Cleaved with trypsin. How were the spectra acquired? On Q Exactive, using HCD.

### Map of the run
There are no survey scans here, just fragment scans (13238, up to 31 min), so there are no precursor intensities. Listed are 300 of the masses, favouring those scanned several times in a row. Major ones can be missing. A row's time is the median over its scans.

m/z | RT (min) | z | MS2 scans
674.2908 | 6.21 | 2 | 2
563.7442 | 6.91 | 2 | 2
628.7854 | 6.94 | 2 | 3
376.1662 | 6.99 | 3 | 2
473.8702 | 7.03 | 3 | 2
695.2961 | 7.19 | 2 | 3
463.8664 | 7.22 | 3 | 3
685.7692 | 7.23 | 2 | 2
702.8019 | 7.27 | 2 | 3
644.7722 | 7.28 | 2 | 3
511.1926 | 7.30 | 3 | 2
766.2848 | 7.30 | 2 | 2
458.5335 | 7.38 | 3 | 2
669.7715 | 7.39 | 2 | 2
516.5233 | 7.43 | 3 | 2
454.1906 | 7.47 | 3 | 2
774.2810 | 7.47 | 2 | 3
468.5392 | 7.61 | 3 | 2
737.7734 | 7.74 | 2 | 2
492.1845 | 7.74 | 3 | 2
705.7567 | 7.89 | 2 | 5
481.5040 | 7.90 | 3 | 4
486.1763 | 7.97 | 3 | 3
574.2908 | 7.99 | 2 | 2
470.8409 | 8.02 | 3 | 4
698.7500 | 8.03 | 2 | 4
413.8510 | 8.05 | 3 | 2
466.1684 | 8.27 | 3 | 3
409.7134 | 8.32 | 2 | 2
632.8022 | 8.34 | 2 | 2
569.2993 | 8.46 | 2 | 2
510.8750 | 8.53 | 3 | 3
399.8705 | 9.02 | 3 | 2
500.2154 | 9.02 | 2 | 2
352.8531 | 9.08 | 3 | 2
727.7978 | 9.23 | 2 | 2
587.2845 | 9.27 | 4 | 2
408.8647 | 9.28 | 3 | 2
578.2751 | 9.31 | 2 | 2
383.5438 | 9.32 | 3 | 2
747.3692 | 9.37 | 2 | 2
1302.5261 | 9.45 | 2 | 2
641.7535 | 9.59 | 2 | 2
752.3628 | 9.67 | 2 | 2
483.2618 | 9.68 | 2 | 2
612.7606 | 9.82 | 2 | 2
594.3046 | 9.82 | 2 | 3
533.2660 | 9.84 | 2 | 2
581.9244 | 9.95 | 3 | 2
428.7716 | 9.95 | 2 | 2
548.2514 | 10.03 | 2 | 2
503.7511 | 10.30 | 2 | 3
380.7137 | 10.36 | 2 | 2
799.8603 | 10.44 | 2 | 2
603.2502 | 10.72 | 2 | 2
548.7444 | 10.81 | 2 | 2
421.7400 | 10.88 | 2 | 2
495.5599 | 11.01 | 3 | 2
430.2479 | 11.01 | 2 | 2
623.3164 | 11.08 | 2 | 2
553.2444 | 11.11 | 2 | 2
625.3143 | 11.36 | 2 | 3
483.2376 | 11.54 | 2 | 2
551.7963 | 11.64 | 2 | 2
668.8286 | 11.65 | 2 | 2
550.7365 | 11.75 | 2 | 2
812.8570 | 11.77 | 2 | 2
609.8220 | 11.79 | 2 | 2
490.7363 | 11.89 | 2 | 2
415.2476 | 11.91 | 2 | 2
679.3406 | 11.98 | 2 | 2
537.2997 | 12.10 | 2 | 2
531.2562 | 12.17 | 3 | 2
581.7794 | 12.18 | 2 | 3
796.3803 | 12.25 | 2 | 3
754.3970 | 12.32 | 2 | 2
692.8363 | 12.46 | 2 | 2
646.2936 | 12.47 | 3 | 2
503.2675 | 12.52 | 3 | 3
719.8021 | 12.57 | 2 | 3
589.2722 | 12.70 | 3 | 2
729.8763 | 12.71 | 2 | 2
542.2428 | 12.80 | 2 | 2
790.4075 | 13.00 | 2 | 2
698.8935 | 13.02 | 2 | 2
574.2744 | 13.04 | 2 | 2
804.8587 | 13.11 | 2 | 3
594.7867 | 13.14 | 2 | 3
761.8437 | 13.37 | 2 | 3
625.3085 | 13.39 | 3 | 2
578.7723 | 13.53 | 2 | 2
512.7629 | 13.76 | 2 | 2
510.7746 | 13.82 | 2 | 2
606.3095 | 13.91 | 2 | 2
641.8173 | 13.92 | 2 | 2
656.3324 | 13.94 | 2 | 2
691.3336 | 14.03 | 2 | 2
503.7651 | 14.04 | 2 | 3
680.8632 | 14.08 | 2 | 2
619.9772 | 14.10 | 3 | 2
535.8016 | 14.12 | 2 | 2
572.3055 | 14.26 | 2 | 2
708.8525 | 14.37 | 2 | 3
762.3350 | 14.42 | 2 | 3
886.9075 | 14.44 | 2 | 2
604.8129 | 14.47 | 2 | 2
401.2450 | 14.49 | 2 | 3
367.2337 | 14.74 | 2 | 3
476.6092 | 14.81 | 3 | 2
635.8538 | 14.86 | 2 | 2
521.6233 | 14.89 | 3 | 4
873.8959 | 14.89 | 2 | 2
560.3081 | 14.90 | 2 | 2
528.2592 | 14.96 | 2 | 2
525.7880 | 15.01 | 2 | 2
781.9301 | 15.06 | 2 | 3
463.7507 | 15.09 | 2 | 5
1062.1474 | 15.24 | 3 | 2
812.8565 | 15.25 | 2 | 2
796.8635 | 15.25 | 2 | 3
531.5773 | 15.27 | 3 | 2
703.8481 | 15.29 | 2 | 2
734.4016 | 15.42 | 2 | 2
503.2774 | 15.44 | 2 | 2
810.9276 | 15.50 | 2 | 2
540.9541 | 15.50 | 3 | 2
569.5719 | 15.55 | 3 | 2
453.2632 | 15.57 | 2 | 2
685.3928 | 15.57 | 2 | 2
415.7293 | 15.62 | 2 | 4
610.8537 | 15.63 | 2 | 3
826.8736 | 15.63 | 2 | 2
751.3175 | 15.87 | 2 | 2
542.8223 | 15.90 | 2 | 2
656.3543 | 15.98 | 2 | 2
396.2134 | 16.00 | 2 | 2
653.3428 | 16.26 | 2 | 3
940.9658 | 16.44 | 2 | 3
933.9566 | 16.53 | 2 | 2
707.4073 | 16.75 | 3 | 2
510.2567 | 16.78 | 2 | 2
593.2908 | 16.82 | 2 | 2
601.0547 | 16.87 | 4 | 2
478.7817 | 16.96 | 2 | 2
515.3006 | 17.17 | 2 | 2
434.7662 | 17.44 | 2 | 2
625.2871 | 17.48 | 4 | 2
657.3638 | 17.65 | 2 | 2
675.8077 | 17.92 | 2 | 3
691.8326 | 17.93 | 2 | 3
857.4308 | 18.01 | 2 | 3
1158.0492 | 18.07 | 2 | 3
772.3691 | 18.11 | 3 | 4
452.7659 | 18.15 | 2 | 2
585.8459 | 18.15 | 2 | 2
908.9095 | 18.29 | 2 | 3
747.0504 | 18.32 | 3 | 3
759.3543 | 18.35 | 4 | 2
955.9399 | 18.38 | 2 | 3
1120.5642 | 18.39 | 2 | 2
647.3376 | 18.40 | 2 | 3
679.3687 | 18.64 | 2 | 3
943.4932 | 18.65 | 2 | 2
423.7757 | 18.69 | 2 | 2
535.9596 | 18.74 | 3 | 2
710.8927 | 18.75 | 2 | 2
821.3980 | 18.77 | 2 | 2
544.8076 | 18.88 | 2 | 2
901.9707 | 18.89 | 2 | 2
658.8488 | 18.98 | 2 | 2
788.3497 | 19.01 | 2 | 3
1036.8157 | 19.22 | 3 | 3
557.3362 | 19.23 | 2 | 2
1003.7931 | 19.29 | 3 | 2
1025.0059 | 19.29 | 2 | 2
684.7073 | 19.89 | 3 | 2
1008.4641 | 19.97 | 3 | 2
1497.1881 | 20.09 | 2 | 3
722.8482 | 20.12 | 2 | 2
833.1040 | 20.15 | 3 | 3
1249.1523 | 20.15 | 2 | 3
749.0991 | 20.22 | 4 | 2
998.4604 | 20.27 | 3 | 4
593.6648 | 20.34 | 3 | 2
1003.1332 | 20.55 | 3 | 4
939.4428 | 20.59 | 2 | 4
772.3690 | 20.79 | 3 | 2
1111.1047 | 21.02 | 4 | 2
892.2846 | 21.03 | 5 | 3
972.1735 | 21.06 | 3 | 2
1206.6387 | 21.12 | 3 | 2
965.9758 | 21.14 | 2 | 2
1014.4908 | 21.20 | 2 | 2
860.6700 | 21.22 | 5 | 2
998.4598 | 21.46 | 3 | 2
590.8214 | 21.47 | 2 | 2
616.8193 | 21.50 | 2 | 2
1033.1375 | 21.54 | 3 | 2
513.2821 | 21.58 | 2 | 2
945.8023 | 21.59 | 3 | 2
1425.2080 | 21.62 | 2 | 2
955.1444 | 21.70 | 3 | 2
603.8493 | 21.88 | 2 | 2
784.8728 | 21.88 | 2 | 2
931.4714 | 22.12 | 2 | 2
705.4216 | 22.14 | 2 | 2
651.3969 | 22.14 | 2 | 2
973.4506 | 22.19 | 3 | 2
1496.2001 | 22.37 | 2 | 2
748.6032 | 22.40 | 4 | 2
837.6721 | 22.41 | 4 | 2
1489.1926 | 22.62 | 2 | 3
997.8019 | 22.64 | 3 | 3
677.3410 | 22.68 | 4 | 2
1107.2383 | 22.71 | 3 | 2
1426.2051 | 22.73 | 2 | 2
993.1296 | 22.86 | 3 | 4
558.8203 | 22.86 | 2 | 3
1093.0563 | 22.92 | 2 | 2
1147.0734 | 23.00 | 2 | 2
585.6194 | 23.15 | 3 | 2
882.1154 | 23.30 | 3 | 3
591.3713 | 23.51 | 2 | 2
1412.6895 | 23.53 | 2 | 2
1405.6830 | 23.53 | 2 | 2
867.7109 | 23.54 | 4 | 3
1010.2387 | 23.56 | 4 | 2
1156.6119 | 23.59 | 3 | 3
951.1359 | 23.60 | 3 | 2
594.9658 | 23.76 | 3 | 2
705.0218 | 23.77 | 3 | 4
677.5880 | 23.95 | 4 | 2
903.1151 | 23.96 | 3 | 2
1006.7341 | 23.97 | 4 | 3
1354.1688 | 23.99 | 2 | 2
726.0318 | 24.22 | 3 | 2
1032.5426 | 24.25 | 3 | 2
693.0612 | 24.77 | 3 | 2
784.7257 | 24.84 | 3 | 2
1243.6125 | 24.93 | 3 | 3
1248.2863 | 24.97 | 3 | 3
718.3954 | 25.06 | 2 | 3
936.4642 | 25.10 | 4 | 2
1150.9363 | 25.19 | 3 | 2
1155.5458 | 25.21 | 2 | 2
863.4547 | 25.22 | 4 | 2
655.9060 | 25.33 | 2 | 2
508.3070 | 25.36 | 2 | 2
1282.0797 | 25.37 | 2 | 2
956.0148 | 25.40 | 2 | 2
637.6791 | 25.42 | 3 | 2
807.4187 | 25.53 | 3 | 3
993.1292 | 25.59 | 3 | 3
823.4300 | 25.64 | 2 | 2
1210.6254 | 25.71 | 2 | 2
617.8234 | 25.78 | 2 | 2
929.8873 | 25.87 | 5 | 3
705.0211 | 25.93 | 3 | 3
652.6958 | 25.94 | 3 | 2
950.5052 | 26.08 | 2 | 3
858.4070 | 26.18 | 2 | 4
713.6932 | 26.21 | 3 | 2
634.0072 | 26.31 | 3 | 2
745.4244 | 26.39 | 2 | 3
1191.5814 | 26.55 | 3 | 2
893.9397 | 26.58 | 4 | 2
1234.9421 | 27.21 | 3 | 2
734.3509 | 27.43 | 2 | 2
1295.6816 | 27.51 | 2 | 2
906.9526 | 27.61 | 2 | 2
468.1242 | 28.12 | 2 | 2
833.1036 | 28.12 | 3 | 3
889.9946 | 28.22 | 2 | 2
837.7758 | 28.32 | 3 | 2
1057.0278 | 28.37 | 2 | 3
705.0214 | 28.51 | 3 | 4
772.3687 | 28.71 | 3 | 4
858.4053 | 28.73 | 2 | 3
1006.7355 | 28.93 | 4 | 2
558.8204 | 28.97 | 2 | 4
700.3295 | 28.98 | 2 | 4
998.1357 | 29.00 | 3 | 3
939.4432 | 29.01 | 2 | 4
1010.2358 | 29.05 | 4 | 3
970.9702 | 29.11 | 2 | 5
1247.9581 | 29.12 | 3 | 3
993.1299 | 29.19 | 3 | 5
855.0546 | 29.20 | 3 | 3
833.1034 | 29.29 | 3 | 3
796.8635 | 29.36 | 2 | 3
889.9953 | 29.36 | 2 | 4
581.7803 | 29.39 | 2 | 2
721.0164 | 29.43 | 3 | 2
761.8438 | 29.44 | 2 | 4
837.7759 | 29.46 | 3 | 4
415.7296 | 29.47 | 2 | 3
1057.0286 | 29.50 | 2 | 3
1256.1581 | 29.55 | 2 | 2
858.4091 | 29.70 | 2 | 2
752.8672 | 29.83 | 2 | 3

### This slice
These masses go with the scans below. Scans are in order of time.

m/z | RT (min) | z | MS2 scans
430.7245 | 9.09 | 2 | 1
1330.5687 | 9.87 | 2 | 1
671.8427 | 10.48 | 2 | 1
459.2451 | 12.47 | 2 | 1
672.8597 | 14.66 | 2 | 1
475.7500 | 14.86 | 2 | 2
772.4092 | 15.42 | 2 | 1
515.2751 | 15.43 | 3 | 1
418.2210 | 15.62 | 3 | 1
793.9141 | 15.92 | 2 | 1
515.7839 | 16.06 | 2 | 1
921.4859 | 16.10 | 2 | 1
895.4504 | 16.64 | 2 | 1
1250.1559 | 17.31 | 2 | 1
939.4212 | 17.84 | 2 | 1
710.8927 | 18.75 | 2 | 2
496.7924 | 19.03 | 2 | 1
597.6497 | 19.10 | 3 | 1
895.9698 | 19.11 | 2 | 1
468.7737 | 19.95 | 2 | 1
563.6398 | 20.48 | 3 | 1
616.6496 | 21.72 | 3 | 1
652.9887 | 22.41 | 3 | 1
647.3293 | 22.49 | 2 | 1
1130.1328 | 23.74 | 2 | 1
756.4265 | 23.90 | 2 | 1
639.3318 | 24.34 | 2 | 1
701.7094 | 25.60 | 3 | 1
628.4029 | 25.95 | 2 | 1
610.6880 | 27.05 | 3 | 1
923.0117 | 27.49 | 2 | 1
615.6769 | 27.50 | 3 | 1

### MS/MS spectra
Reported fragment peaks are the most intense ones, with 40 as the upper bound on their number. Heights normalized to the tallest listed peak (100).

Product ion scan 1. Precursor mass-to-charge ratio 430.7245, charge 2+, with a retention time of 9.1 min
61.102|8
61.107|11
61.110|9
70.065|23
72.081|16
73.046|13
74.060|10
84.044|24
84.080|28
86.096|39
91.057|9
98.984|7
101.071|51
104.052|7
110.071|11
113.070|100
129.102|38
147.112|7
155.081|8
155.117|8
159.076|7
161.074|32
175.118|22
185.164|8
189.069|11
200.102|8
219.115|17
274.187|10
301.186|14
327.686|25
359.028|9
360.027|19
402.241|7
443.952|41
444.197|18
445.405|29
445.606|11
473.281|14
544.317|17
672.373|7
Likeliest peptide: GMQAAQVR [firm, 99%]
Peak annotations: {"72.081": "imm V", "84.044": "imm Q-NH3", "101.071": "imm Q", "104.052": "imm M", "161.074": "a2", "175.118": "y1", "189.069": "b2", "274.187": "y2", "402.241": "y3", "473.281": "y4", "544.317": "y5", "672.373": "y6"}

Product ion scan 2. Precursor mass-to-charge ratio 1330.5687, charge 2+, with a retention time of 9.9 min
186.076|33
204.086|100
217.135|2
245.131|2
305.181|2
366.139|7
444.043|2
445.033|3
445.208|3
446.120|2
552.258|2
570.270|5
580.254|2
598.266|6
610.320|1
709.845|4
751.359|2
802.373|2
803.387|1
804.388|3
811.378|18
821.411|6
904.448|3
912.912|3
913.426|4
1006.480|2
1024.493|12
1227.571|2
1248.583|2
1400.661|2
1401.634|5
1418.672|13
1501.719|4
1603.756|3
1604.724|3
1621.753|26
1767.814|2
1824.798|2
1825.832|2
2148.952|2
Likeliest peptide: IMESHPN[+1241.4545]GTFSAK [good, 90%]
Peak annotations: {"186.076": "HexNAc-H2O oxonium", "204.086": "HexNAc oxonium", "217.135": "a2", "245.131": "b2", "305.181": "y3", "366.139": "HexHexNAc oxonium", "570.270": "a5", "580.254": "b5-H2O", "598.266": "b5", "610.320": "y6", "709.845": "Y0^2", "804.388": "y8-NH3", "811.378": "Y1^2", "821.411": "y8", "912.912": "Y2^2", "1418.672": "Y0", "1621.753": "Y1", "1767.814": "Y1+Fuc", "1824.798": "Y2", "2148.952": "Y4"}

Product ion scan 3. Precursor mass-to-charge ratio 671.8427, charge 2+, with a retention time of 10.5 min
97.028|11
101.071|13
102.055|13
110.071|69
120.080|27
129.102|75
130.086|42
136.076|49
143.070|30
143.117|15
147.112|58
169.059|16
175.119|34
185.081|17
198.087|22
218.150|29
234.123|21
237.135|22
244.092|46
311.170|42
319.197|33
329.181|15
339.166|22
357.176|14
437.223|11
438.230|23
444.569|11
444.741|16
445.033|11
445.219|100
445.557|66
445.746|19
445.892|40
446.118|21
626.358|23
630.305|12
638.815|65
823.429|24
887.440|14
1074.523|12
Likeliest peptide: EGGLVM[+15.9949]NHGITAK [firm, 99%]
Peak annotations: {"102.055": "a1", "110.071": "imm H", "129.102": "y1-H2O", "130.086": "y1-NH3", "147.112": "y1", "169.059": "b2-H2O", "218.150": "y2", "244.092": "b3", "319.197": "y3", "329.181": "a4", "339.166": "b4-H2O", "357.176": "b4", "438.230": "b5-H2O", "626.358": "y6", "887.440": "y8"}

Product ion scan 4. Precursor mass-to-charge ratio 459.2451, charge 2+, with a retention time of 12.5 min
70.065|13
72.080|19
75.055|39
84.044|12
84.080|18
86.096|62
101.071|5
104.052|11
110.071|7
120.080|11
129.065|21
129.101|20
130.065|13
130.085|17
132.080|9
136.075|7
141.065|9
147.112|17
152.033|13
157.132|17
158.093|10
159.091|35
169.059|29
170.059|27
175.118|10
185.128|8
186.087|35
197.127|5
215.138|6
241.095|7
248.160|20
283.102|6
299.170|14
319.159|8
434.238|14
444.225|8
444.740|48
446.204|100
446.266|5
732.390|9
Likeliest peptide: GQNALWTK [firm, 99%]
Peak annotations: {"84.044": "imm Q-NH3", "84.080": "imm K-NH3", "86.096": "imm L/I", "101.071": "imm Q", "129.101": "y1-H2O", "130.085": "y1-NH3", "147.112": "y1", "158.093": "a2", "159.091": "imm W", "169.059": "b2-NH3", "186.087": "b2", "248.160": "y2", "283.102": "b3-NH3", "299.170": "int. NAL", "434.238": "y3"}

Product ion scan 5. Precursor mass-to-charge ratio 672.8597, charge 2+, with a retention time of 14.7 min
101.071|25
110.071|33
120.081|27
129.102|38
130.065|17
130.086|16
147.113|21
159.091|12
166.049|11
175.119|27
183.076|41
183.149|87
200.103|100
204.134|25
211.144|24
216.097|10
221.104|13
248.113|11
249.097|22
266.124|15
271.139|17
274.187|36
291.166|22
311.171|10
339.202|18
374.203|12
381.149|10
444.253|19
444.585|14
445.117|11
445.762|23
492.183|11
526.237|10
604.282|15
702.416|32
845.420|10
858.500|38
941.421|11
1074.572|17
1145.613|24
Likeliest peptide: AQASEGVSVIEVR [firm, 99%]
Peak annotations: {"101.071": "imm Q", "175.119": "y1", "183.076": "b2-NH3", "200.103": "b2", "271.139": "b3", "274.187": "y2", "702.416": "y6", "858.500": "y8", "1074.572": "y10", "1145.613": "y11"}

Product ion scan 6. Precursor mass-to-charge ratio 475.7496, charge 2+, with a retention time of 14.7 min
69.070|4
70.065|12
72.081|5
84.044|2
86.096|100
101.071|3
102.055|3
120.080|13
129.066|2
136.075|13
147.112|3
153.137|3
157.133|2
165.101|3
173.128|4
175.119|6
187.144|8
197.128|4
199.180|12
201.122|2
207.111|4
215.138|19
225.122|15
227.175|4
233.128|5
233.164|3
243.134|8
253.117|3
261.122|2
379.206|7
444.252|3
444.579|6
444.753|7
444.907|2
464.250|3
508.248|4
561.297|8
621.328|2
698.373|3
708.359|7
Likeliest peptide: IESIEFGR [firm, 98%]
Peak annotations: {"84.044": "imm E-H2O", "86.096": "imm L/I", "102.055": "imm E", "120.080": "imm F", "173.128": "int. SI-CO", "175.119": "y1", "201.122": "int. SI", "215.138": "a2", "225.122": "b2-H2O", "243.134": "b2", "379.206": "y3", "508.248": "y4", "621.328": "y5", "708.359": "y6"}

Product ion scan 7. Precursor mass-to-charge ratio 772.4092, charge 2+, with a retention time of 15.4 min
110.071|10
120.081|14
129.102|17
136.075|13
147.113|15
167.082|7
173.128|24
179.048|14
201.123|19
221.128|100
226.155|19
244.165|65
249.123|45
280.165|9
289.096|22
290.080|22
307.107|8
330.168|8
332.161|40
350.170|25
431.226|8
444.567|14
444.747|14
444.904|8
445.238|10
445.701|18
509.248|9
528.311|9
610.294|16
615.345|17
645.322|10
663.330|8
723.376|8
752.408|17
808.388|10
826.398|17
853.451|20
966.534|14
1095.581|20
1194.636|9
Likeliest peptide: TFTVELTHSGNLPK [firm, 99%]
Peak annotations: {"110.071": "imm H", "120.081": "imm F", "129.102": "y1-H2O", "147.113": "y1", "173.128": "int. TV-CO", "201.123": "int. TV", "221.128": "a2", "226.155": "y2-H2O", "244.165": "y2", "249.123": "b2", "330.168": "int. TVE", "332.161": "b3-H2O", "350.170": "b3", "431.226": "b4-H2O", "528.311": "y5", "615.345": "y6", "752.408": "y7", "853.451": "y8", "966.534": "y9", "1095.581": "y10", "1194.636": "y11"}

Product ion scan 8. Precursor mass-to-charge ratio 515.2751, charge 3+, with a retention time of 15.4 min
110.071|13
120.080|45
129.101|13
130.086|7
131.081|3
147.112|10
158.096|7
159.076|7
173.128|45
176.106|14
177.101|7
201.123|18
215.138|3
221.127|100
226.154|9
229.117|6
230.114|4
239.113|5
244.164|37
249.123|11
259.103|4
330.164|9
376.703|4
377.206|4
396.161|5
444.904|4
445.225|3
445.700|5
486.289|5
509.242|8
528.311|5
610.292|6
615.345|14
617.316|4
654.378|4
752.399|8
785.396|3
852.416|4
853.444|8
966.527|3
The same neutral mass as scan 7, in a different charge state and at about the same time. The peaks in common include scan 7's b2, y1, y2, y5, y6, y7, y8 and y9.
Likeliest peptide: TFTVELTHSGNLPK [firm, 99%]
Peak annotations: {"110.071": "imm H", "120.080": "imm F", "129.101": "y1-H2O", "130.086": "y1-NH3", "147.112": "y1", "173.128": "int. TV-CO", "201.123": "int. TV", "215.138": "int. LT", "221.127": "a2", "226.154": "y2-H2O", "229.117": "int. VE", "239.113": "int. TH", "244.164": "y2", "249.123": "b2", "259.103": "int. SGN", "330.164": "int. TVE", "376.703": "y7^2", "396.161": "int. HSGN", "528.311": "y5", "615.345": "y6", "752.399": "y7", "853.444": "y8", "966.527": "y9"}

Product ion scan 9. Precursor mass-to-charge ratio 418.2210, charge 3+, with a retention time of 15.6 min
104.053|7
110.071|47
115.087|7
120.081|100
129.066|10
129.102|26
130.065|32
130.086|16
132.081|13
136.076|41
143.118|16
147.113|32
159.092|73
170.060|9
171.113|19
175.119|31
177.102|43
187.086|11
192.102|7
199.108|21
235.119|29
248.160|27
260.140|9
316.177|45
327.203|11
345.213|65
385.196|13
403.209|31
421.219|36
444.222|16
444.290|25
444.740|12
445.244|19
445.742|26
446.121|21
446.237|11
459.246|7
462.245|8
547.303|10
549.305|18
Likeliest peptide: HPVSPWGFPTK [firm, 99%]
Peak annotations: {"110.071": "imm H", "120.081": "imm F", "129.102": "y1-H2O", "130.086": "y1-NH3", "147.113": "y1", "159.092": "imm W", "171.113": "int. PT-CO", "199.108": "int. PT", "235.119": "b2", "248.160": "y2", "316.177": "b3-H2O", "327.203": "y3-H2O", "345.213": "y3", "403.209": "b4-H2O", "421.219": "b4", "549.305": "y5"}

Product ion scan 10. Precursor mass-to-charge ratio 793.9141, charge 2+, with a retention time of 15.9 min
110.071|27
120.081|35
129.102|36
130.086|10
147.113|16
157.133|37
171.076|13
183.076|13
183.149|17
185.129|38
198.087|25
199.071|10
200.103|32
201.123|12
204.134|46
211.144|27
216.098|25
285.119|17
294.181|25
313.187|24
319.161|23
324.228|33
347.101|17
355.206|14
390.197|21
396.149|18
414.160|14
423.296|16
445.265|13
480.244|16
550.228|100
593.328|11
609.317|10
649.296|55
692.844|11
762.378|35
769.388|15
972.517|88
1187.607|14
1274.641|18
Likeliest peptide: IAQSGGTPLLVC[+57.0215]ADGK [firm, 99%]
Peak annotations: {"129.102": "y1-H2O", "130.086": "y1-NH3", "147.113": "y1", "157.133": "a2", "183.149": "int. PL-CO", "185.129": "b2", "198.087": "int. QS-H2O", "200.103": "int. AQ", "204.134": "y2", "211.144": "int. PL", "216.098": "int. QS", "313.187": "b3", "319.161": "y3", "324.228": "int. PLL", "347.101": "int. C[+57.0215]AD", "390.197": "y4", "423.296": "int. PLLV", "550.228": "y5", "649.296": "y6", "692.844": "y14-H2O^2", "762.378": "y7", "972.517": "y9", "1187.607": "y12", "1274.641": "y13"}

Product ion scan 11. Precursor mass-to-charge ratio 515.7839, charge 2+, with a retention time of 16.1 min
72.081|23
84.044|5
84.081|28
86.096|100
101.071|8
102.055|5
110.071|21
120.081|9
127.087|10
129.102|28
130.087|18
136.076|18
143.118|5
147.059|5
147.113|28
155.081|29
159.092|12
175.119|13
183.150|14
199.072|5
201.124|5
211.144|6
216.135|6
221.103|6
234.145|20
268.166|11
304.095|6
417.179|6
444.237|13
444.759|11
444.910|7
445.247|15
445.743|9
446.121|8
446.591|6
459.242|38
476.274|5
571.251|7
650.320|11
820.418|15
Likeliest peptide: LPGIC[+71.0371]ELSK [good, 90%]
Peak annotations: {"84.044": "imm E-H2O", "84.081": "imm K-NH3", "86.096": "imm L/I", "102.055": "imm E", "127.087": "int. PG-CO", "129.102": "y1-H2O", "130.087": "y1-NH3", "147.113": "y1", "155.081": "int. PG", "183.150": "a2", "201.124": "int. LS", "211.144": "b2", "216.135": "y2-H2O", "234.145": "y2", "268.166": "b3", "304.095": "int. C[+71.0371]E", "417.179": "int. IC[+71.0371]E", "459.242": "y8^2", "476.274": "y4", "571.251": "int. PGIC[+71.0371]E", "650.320": "y5", "820.418": "y7"}

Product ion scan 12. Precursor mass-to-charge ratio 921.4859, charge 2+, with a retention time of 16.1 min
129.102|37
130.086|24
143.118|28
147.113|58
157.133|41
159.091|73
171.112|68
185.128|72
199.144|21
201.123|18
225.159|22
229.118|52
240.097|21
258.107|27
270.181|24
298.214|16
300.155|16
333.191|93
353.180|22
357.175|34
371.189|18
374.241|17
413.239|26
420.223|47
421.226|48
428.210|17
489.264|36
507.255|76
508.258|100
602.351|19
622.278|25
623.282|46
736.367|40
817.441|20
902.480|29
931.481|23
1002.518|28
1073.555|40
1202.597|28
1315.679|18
Likeliest peptide: VAVEQLEAANSQIDQVK [firm, 99%]
Peak annotations: {"129.102": "y1-H2O", "130.086": "y1-NH3", "143.118": "a2", "147.113": "y1", "171.112": "b2", "270.181": "b3", "300.155": "int. AVE", "353.180": "int. EQL-H2O", "357.175": "int. VEQ", "371.189": "int. EQL", "374.241": "y3", "428.210": "int. AVEQ", "489.264": "y4", "602.351": "y5", "817.441": "y7", "931.481": "y8", "1002.518": "y9", "1073.555": "y10", "1202.597": "y11", "1315.679": "y12"}

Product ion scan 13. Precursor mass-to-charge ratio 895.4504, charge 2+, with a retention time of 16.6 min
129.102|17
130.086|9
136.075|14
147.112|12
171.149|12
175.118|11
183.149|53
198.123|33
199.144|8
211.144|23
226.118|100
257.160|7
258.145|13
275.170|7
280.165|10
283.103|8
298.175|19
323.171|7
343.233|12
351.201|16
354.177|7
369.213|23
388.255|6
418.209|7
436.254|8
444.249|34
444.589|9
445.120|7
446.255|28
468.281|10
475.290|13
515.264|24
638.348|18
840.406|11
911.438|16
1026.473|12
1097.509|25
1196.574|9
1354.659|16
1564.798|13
Likeliest peptide: PQPISAVADASDYSLQK [firm, 99%]
Peak annotations: {"129.102": "y1-H2O", "130.086": "y1-NH3", "136.075": "imm Y", "147.112": "y1", "183.149": "int. PI-CO", "198.123": "a2", "211.144": "int. PI", "226.118": "b2", "257.160": "y2-H2O", "258.145": "y2-NH3", "275.170": "y2", "280.165": "int. PIS-H2O", "298.175": "int. PIS", "323.171": "b3", "369.213": "int. PISA", "388.255": "y3", "436.254": "b4", "468.281": "int. PISAV", "475.290": "y4", "638.348": "y5", "840.406": "y7", "911.438": "y8", "1026.473": "y9", "1097.509": "y10", "1196.574": "y11", "1354.659": "y13", "1564.798": "y15"}

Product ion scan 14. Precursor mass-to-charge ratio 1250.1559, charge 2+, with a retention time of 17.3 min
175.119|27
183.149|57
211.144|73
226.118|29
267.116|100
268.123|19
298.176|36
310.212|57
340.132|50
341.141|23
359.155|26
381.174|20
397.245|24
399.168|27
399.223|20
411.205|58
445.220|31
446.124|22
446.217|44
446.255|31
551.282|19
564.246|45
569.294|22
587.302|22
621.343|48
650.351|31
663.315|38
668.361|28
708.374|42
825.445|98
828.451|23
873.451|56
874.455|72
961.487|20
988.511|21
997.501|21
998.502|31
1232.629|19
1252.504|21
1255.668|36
Likeliest peptide: no confident match

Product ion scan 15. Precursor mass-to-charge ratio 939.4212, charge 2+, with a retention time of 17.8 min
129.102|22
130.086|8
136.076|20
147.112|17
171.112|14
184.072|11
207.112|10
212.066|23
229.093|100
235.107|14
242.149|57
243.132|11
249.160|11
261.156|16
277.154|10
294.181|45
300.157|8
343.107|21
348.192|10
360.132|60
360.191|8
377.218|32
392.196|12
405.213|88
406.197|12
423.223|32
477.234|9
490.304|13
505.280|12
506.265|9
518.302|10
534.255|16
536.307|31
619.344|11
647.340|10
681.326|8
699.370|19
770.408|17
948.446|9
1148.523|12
Likeliest peptide: NNMVEAAAEANEELMNK [firm, 99%]
Peak annotations: {"129.102": "y1-H2O", "130.086": "y1-NH3", "147.112": "y1", "212.066": "b2-NH3", "229.093": "b2", "261.156": "y2", "300.157": "int. VEA", "343.107": "b3-NH3", "360.132": "b3", "392.196": "y3", "505.280": "y4", "948.446": "y8", "1148.523": "y10"}

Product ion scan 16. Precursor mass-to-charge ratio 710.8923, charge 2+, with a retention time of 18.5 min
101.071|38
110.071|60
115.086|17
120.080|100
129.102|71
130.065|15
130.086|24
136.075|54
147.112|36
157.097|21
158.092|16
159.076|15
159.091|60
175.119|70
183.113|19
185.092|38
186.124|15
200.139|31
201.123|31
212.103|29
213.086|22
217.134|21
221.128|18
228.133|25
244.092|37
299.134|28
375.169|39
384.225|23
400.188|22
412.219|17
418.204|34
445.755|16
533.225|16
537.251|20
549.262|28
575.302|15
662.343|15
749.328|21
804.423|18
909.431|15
Likeliest peptide: KGEIFALLGGSGSGK [good, 90%]
Peak annotations: {"120.080": "imm F", "129.102": "y1-H2O", "130.086": "y1-NH3", "147.112": "y1", "186.124": "b2", "549.262": "y7", "662.343": "y8"}

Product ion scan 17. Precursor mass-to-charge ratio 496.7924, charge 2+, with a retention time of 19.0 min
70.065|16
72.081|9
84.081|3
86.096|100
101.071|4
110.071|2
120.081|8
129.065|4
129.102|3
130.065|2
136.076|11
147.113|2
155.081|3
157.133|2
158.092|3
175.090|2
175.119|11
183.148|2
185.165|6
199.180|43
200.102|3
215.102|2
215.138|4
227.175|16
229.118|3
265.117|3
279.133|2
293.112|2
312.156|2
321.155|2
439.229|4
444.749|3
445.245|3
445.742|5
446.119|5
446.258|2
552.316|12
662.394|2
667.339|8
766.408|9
Likeliest peptide: LLVDLTYR [good, 85%]
Peak annotations: {"72.081": "imm V", "86.096": "imm L/I", "136.076": "imm Y", "158.092": "y1-NH3", "175.119": "y1", "199.180": "a2", "215.102": "int. VD", "215.138": "int. LT", "227.175": "b2", "229.118": "int. DL", "265.117": "int. TY", "321.155": "y2-NH3", "439.229": "y3", "552.316": "y4", "667.339": "y5", "766.408": "y6"}

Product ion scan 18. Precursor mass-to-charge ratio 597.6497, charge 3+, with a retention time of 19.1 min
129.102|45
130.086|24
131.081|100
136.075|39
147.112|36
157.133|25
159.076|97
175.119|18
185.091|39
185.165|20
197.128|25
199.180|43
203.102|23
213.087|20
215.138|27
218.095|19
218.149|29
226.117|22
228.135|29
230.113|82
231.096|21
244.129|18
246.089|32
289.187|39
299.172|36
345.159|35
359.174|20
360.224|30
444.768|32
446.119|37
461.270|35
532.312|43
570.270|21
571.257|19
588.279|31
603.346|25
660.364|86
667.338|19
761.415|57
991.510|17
Likeliest peptide: SAALNMVITETGAATAAAK [firm, 99%]
Peak annotations: {"129.102": "y1-H2O", "130.086": "y1-NH3", "131.081": "a2", "147.112": "y1", "159.076": "b2", "197.128": "int. IT-H2O", "203.102": "int. TE-CO", "213.087": "int. TE-H2O", "215.138": "int. IT", "218.095": "int. NM-CO", "218.149": "y2", "226.117": "int. AAT-H2O", "228.135": "int. LN", "230.113": "b3", "231.096": "int. TE", "244.129": "int. AAT", "246.089": "int. NM", "289.187": "y3", "299.172": "int. ALN", "345.159": "int. NMV", "359.174": "int. LNM", "360.224": "y4", "461.270": "y5", "532.312": "y6", "570.270": "b6-H2O", "571.257": "b6-NH3", "588.279": "b6", "603.346": "y7", "660.364": "y8", "761.415": "y9", "991.510": "y11"}

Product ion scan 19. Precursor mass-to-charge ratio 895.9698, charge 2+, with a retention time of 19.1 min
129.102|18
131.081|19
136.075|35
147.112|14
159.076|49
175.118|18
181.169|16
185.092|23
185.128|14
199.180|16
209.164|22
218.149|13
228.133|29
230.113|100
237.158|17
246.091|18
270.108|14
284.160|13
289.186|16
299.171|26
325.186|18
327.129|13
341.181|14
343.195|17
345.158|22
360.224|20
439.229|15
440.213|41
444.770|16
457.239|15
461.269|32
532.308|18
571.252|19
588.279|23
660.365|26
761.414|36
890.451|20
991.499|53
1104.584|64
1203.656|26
Same neutral mass as scan 18, in a different charge state and at about the same time. The peaks in common include scan 18's y2, y3, y4, y5, y6, y8, y9 and y11.
Likeliest peptide: SAALNMVITETGAATAAAK [firm, 99%]
Peak annotations: {"129.102": "y1-H2O", "131.081": "a2", "147.112": "y1", "159.076": "b2", "185.128": "int. AL", "218.149": "y2", "228.133": "int. LN", "230.113": "b3", "246.091": "int. NM", "289.186": "y3", "299.171": "int. ALN", "325.186": "b4-H2O", "343.195": "b4", "345.158": "int. NMV", "360.224": "y4", "439.229": "b5-H2O", "440.213": "b5-NH3", "457.239": "b5", "461.269": "y5", "532.308": "y6", "571.252": "b6-NH3", "588.279": "b6", "660.365": "y8", "761.414": "y9", "890.451": "y10", "991.499": "y11", "1104.584": "y12", "1203.656": "y13"}

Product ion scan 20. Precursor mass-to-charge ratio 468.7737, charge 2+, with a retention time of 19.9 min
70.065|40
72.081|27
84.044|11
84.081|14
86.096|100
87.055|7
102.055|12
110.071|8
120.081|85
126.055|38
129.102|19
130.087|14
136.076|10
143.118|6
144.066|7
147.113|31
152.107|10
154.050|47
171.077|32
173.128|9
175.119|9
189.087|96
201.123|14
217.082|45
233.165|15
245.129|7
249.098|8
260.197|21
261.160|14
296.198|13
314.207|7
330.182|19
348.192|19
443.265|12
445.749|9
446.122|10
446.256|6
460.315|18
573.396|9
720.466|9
Likeliest peptide: SEFLSLIK [firm, 99%]
Peak annotations: {"84.044": "imm E-H2O", "84.081": "imm K-NH3", "86.096": "imm L/I", "102.055": "imm E", "120.081": "imm F", "129.102": "y1-H2O", "130.087": "y1-NH3", "147.113": "y1", "173.128": "int. LS-CO", "189.087": "a2", "201.123": "int. LS", "217.082": "b2", "233.165": "int. FL-CO", "260.197": "y2", "261.160": "int. FL", "296.198": "int. LSL-H2O", "314.207": "int. LSL", "330.182": "int. FLS-H2O", "348.192": "int. FLS", "460.315": "y4", "573.396": "y5", "720.466": "y6"}

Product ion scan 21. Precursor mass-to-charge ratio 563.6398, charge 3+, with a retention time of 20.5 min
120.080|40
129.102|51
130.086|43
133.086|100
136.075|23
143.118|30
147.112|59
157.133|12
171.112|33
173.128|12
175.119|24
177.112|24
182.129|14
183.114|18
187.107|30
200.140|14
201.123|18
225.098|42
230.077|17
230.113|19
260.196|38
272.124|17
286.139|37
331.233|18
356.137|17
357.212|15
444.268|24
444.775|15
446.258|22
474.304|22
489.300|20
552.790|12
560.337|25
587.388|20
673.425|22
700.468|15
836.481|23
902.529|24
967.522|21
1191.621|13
Likeliest peptide: LGDVLSHMYLASAALK [firm, 99%]
Peak annotations: {"129.102": "y1-H2O", "130.086": "y1-NH3", "136.075": "imm Y", "143.118": "a2", "147.112": "y1", "171.112": "b2", "173.128": "int. LS-CO", "183.114": "int. LS-H2O", "201.123": "int. LS", "225.098": "int. SH", "230.113": "int. ASA", "260.196": "y2", "272.124": "int. GDV", "286.139": "b3", "331.233": "y3", "356.137": "int. SHM", "489.300": "y5", "552.790": "y10^2", "560.337": "y6", "673.425": "y7", "836.481": "y8", "967.522": "y9", "1191.621": "y11"}

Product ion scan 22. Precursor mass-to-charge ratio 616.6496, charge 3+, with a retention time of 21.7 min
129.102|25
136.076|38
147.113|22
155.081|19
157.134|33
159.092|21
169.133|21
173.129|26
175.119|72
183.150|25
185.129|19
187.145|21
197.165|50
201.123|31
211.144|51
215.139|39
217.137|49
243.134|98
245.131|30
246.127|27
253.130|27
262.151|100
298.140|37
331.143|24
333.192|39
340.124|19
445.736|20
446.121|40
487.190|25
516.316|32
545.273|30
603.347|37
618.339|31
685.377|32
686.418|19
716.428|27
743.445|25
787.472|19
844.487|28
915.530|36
Likeliest peptide: DSHFIFGDAATAVVLER [tentative, 45%]; alternatively DSHFIFGDAATAVVIER [tentative, 45%]
Peak annotations (best match): {"175.119": "y1", "340.124": "b3", "487.190": "b4", "516.316": "y4", "686.418": "y6", "787.472": "y7"}

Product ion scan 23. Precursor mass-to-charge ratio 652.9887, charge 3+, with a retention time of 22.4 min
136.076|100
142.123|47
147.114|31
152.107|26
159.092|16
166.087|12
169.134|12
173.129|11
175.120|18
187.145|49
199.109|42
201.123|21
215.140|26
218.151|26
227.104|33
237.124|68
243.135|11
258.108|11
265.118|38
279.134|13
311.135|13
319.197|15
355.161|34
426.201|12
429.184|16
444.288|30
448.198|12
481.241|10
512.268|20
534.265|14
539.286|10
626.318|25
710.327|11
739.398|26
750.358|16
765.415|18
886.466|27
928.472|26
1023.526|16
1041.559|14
Likeliest peptide: LTPEQAMYHFLSGYTAK [firm, 99%]
Peak annotations: {"136.076": "imm Y", "147.114": "y1", "187.145": "a2", "199.109": "int. TP", "201.123": "y2-NH3", "215.140": "b2", "218.151": "y2", "227.104": "int. PE", "237.124": "int. YT-CO", "258.108": "int. EQ", "265.118": "int. YT", "319.197": "y3", "355.161": "int. PEQ", "426.201": "int. PEQA", "448.198": "int. YHF", "512.268": "y9^2", "539.286": "y5", "626.318": "y6", "739.398": "y7", "750.358": "y13-NH3^2", "886.466": "y8", "1023.526": "y9"}

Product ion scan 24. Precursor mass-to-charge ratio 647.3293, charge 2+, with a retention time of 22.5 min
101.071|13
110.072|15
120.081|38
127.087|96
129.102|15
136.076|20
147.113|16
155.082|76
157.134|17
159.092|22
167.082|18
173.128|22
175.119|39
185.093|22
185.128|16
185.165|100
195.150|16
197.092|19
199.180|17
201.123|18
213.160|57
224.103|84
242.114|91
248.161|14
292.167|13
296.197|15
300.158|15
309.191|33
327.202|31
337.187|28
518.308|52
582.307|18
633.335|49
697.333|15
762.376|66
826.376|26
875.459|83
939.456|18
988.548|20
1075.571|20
Likeliest peptide: GPSLLEDFIM[+15.9949]R [firm, 99%]
Peak annotations: {"120.081": "imm F", "127.087": "a2", "155.082": "b2", "175.119": "y1", "224.103": "b3-H2O", "242.114": "b3", "337.187": "b4-H2O", "518.308": "y4-CH4SO", "582.307": "y4", "633.335": "y5-CH4SO", "697.333": "y5", "762.376": "y6-CH4SO", "826.376": "y6", "875.459": "y7-CH4SO", "939.456": "y7", "988.548": "y8-CH4SO", "1075.571": "y9-CH4SO"}

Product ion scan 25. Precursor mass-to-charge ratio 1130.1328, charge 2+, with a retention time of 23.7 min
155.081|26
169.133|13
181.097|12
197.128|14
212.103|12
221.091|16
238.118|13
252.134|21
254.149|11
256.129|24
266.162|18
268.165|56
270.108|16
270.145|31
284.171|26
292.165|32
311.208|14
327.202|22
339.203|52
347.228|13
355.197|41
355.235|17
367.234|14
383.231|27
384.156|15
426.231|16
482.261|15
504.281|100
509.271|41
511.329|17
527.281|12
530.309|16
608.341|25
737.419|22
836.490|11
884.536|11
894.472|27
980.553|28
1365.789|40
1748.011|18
Likeliest peptide: YGYKPTAIPVAVDALAVFVHK [good, 90%]
Peak annotations: {"221.091": "b2", "266.162": "y2-H2O", "284.171": "y2", "384.156": "b3", "530.309": "y4", "884.536": "y8", "894.472": "b8", "1365.789": "y13", "1748.011": "y17"}

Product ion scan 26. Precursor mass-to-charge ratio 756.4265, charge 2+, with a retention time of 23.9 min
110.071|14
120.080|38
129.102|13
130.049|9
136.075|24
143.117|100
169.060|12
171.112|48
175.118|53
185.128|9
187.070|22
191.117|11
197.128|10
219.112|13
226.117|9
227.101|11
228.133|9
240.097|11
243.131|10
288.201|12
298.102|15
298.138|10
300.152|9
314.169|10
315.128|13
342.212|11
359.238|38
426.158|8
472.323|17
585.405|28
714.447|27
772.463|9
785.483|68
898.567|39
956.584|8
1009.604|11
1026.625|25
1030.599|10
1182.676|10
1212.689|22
Likeliest peptide: GLEGEQLAELIALR [firm, 99%]
Peak annotations: {"143.117": "a2", "169.060": "int. EG-H2O", "171.112": "b2", "175.118": "y1", "185.128": "int. LA", "187.070": "int. EG", "243.131": "int. LE", "288.201": "y2", "300.152": "b3", "314.169": "int. LAE", "315.128": "int. GEQ", "342.212": "y3-NH3", "359.238": "y3", "472.323": "y4", "585.405": "y5", "714.447": "y6", "785.483": "y7", "898.567": "y8", "1009.604": "y9-NH3", "1026.625": "y9", "1212.689": "y11"}

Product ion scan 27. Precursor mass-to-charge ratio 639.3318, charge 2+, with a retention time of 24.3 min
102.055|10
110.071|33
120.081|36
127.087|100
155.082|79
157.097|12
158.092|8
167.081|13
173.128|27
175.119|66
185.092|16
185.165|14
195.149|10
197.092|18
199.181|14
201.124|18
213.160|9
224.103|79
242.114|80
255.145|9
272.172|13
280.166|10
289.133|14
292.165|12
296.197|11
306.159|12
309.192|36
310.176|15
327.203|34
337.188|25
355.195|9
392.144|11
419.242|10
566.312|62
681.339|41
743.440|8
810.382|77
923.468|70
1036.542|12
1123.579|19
Compared with scan 24, this peptide measures about 15.99 Da lighter. Recurring here: that scan's b2, b3 and y1. Moved by the same mass: scan 24's y4 to 566.312, y5 to 681.339, y6 to 810.382, y7 to 923.468.
Likeliest peptide: GPSLLEDFIMR [firm, 99%]
Peak annotations: {"102.055": "imm E", "120.081": "imm F", "127.087": "a2", "155.082": "b2", "157.097": "int. PS-CO", "158.092": "y1-NH3", "167.081": "int. PS-H2O", "173.128": "int. SL-CO", "175.119": "y1", "185.092": "int. PS", "201.124": "int. SL", "224.103": "b3-H2O", "242.114": "b3", "289.133": "y2-NH3", "306.159": "y2", "327.203": "a4", "337.188": "b4-H2O", "355.195": "b4", "392.144": "int. EDF", "419.242": "y3", "566.312": "y4", "681.339": "y5", "810.382": "y6", "923.468": "y7", "1036.542": "y8", "1123.579": "y9"}

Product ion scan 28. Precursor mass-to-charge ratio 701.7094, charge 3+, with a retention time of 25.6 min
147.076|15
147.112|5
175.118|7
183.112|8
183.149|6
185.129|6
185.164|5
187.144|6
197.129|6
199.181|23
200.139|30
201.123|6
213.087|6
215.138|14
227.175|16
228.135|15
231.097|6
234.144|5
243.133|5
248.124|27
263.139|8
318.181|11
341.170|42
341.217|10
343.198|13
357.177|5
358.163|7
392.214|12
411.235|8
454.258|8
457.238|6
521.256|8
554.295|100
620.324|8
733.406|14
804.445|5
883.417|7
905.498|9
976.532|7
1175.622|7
Likeliest peptide: NIEEGGSLTIIATALVETGSK [firm, 99%]
Peak annotations: {"147.112": "y1", "200.139": "a2", "228.135": "b2", "234.144": "y2", "357.177": "b3", "392.214": "y4", "521.256": "y5", "620.324": "y6", "733.406": "y7", "804.445": "y8", "883.417": "b9-H2O", "905.498": "y9", "976.532": "y10"}

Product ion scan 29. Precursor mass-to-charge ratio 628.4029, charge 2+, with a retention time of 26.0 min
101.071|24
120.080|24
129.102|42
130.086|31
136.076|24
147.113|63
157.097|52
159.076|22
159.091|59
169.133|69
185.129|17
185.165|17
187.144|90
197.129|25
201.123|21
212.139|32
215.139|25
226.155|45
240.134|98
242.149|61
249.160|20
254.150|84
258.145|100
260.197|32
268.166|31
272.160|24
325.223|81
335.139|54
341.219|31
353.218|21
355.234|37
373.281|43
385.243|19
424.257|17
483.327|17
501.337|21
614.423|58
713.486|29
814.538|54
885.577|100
Likeliest peptide: VGTIATVLQLLK [firm, 99%]
Peak annotations: {"101.071": "imm Q", "129.102": "a2", "130.086": "y1-NH3", "147.113": "y1", "157.097": "b2", "159.076": "int. GT", "185.129": "int. IA", "187.144": "int. TI-CO", "197.129": "int. TI-H2O", "201.123": "int. TV", "215.139": "int. TI", "240.134": "b3-H2O", "242.149": "int. LQ", "254.150": "int. GTI-H2O", "258.145": "b3", "260.197": "y2", "272.160": "int. GTI", "341.219": "int. VLQ", "353.218": "b4-H2O", "355.234": "int. LQL", "373.281": "y3", "385.243": "int. IATV", "424.257": "b5-H2O", "483.327": "y4-H2O", "501.337": "y4", "614.423": "y5", "713.486": "y6", "814.538": "y7", "885.577": "y8"}

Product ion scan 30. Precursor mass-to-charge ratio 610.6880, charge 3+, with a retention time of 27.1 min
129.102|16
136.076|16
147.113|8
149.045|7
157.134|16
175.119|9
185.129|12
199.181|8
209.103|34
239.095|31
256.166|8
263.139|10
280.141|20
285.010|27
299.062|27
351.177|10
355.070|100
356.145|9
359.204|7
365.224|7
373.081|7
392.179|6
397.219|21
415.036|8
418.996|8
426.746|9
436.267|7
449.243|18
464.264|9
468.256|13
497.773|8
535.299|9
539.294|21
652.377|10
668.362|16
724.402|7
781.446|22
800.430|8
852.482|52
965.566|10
Likeliest peptide: KPEELALAIAAAIAAHAGL [good, 90%]
Peak annotations: {"256.166": "int. ALA", "280.141": "int. AAH", "351.177": "int. AAHA", "356.145": "int. PEE", "397.219": "y4", "426.746": "b8^2", "468.256": "y5", "539.294": "y6", "652.377": "y7", "668.362": "b6", "781.446": "b7", "852.482": "b8", "965.566": "b9"}

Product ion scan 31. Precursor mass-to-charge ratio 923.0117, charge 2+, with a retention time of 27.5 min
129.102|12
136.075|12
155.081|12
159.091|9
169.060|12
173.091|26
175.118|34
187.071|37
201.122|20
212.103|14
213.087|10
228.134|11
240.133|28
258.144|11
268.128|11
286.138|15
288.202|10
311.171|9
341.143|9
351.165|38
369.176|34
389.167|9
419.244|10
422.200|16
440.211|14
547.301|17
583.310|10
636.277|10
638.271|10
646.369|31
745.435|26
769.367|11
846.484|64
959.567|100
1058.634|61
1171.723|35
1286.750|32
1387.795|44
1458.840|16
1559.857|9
Likeliest peptide: EGVTATDLVLTVVQMLR [firm, 99%]
Peak annotations: {"155.081": "int. TA-H2O", "169.060": "b2-H2O", "173.091": "int. TA", "175.118": "y1", "187.071": "b2", "201.122": "int. VT", "228.134": "int. VQ", "258.144": "a3", "268.128": "b3-H2O", "286.138": "b3", "288.202": "y2", "369.176": "b4-H2O", "389.167": "int. TATD", "419.244": "y3", "440.211": "b5-H2O", "547.301": "y4", "646.369": "y5", "745.435": "y6", "769.367": "b8-H2O", "846.484": "y7", "959.567": "y8", "1058.634": "y9", "1171.723": "y10", "1286.750": "y11", "1387.795": "y12", "1458.840": "y13"}

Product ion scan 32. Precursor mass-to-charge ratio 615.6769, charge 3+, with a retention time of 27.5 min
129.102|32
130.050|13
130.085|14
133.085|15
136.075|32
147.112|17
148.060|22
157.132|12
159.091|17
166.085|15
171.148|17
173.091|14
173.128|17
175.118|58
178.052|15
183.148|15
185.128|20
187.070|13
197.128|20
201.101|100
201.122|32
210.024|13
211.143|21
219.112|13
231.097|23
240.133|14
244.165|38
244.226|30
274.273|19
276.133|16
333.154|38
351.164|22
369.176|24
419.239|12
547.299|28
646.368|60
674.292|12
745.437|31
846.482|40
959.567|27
The same neutral mass as scan 31, in a different charge state and at about the same time. Shared peaks include that scan's b2, y1, y3, y4, y5, y6, y7 and y8.
Likeliest peptide: EGVTATDLVLTVVQMLR [firm, 99%]
Peak annotations: {"175.118": "y1", "187.070": "b2", "369.176": "b4-H2O", "419.239": "y3", "547.299": "y4", "646.368": "y5", "674.292": "b7", "745.437": "y6", "846.482": "y7", "959.567": "y8"}

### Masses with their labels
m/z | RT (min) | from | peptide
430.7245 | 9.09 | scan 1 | GMQAAQVR
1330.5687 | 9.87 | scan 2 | IMESHPN[+1241.4545]GTFSAK
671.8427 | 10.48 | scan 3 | EGGLVM[+15.9949]NHGITAK
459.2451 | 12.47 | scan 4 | GQNALWTK
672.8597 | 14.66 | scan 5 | AQASEGVSVIEVR
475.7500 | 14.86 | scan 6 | IESIEFGR
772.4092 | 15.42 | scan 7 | TFTVELTHSGNLPK
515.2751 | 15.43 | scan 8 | TFTVELTHSGNLPK
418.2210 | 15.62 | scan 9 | HPVSPWGFPTK
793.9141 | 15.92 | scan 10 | IAQSGGTPLLVC[+57.0215]ADGK
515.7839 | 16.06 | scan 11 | LPGIC[+71.0371]ELSK
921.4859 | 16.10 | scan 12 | VAVEQLEAANSQIDQVK
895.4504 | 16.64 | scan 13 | PQPISAVADASDYSLQK
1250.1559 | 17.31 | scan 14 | not assigned
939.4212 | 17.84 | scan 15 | NNMVEAAAEANEELMNK
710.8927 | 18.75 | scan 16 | KGEIFALLGGSGSGK
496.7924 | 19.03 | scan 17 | LLVDLTYR
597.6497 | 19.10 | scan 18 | SAALNMVITETGAATAAAK
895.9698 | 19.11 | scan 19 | SAALNMVITETGAATAAAK
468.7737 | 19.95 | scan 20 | SEFLSLIK
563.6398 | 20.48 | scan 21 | LGDVLSHMYLASAALK
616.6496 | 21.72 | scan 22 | DSHFIFGDAATAVVLER (I or L uncertain)
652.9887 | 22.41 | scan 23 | LTPEQAMYHFLSGYTAK
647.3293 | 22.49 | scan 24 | GPSLLEDFIM[+15.9949]R
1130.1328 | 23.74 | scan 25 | YGYKPTAIPVAVDALAVFVHK
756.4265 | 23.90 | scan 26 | GLEGEQLAELIALR
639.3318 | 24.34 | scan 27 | GPSLLEDFIMR
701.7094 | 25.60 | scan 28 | NIEEGGSLTIIATALVETGSK
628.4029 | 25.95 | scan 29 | VGTIATVLQLLK
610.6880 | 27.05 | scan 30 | KPEELALAIAAAIAAHAGL
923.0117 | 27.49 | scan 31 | EGVTATDLVLTVVQMLR
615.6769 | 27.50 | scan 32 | EGVTATDLVLTVVQMLR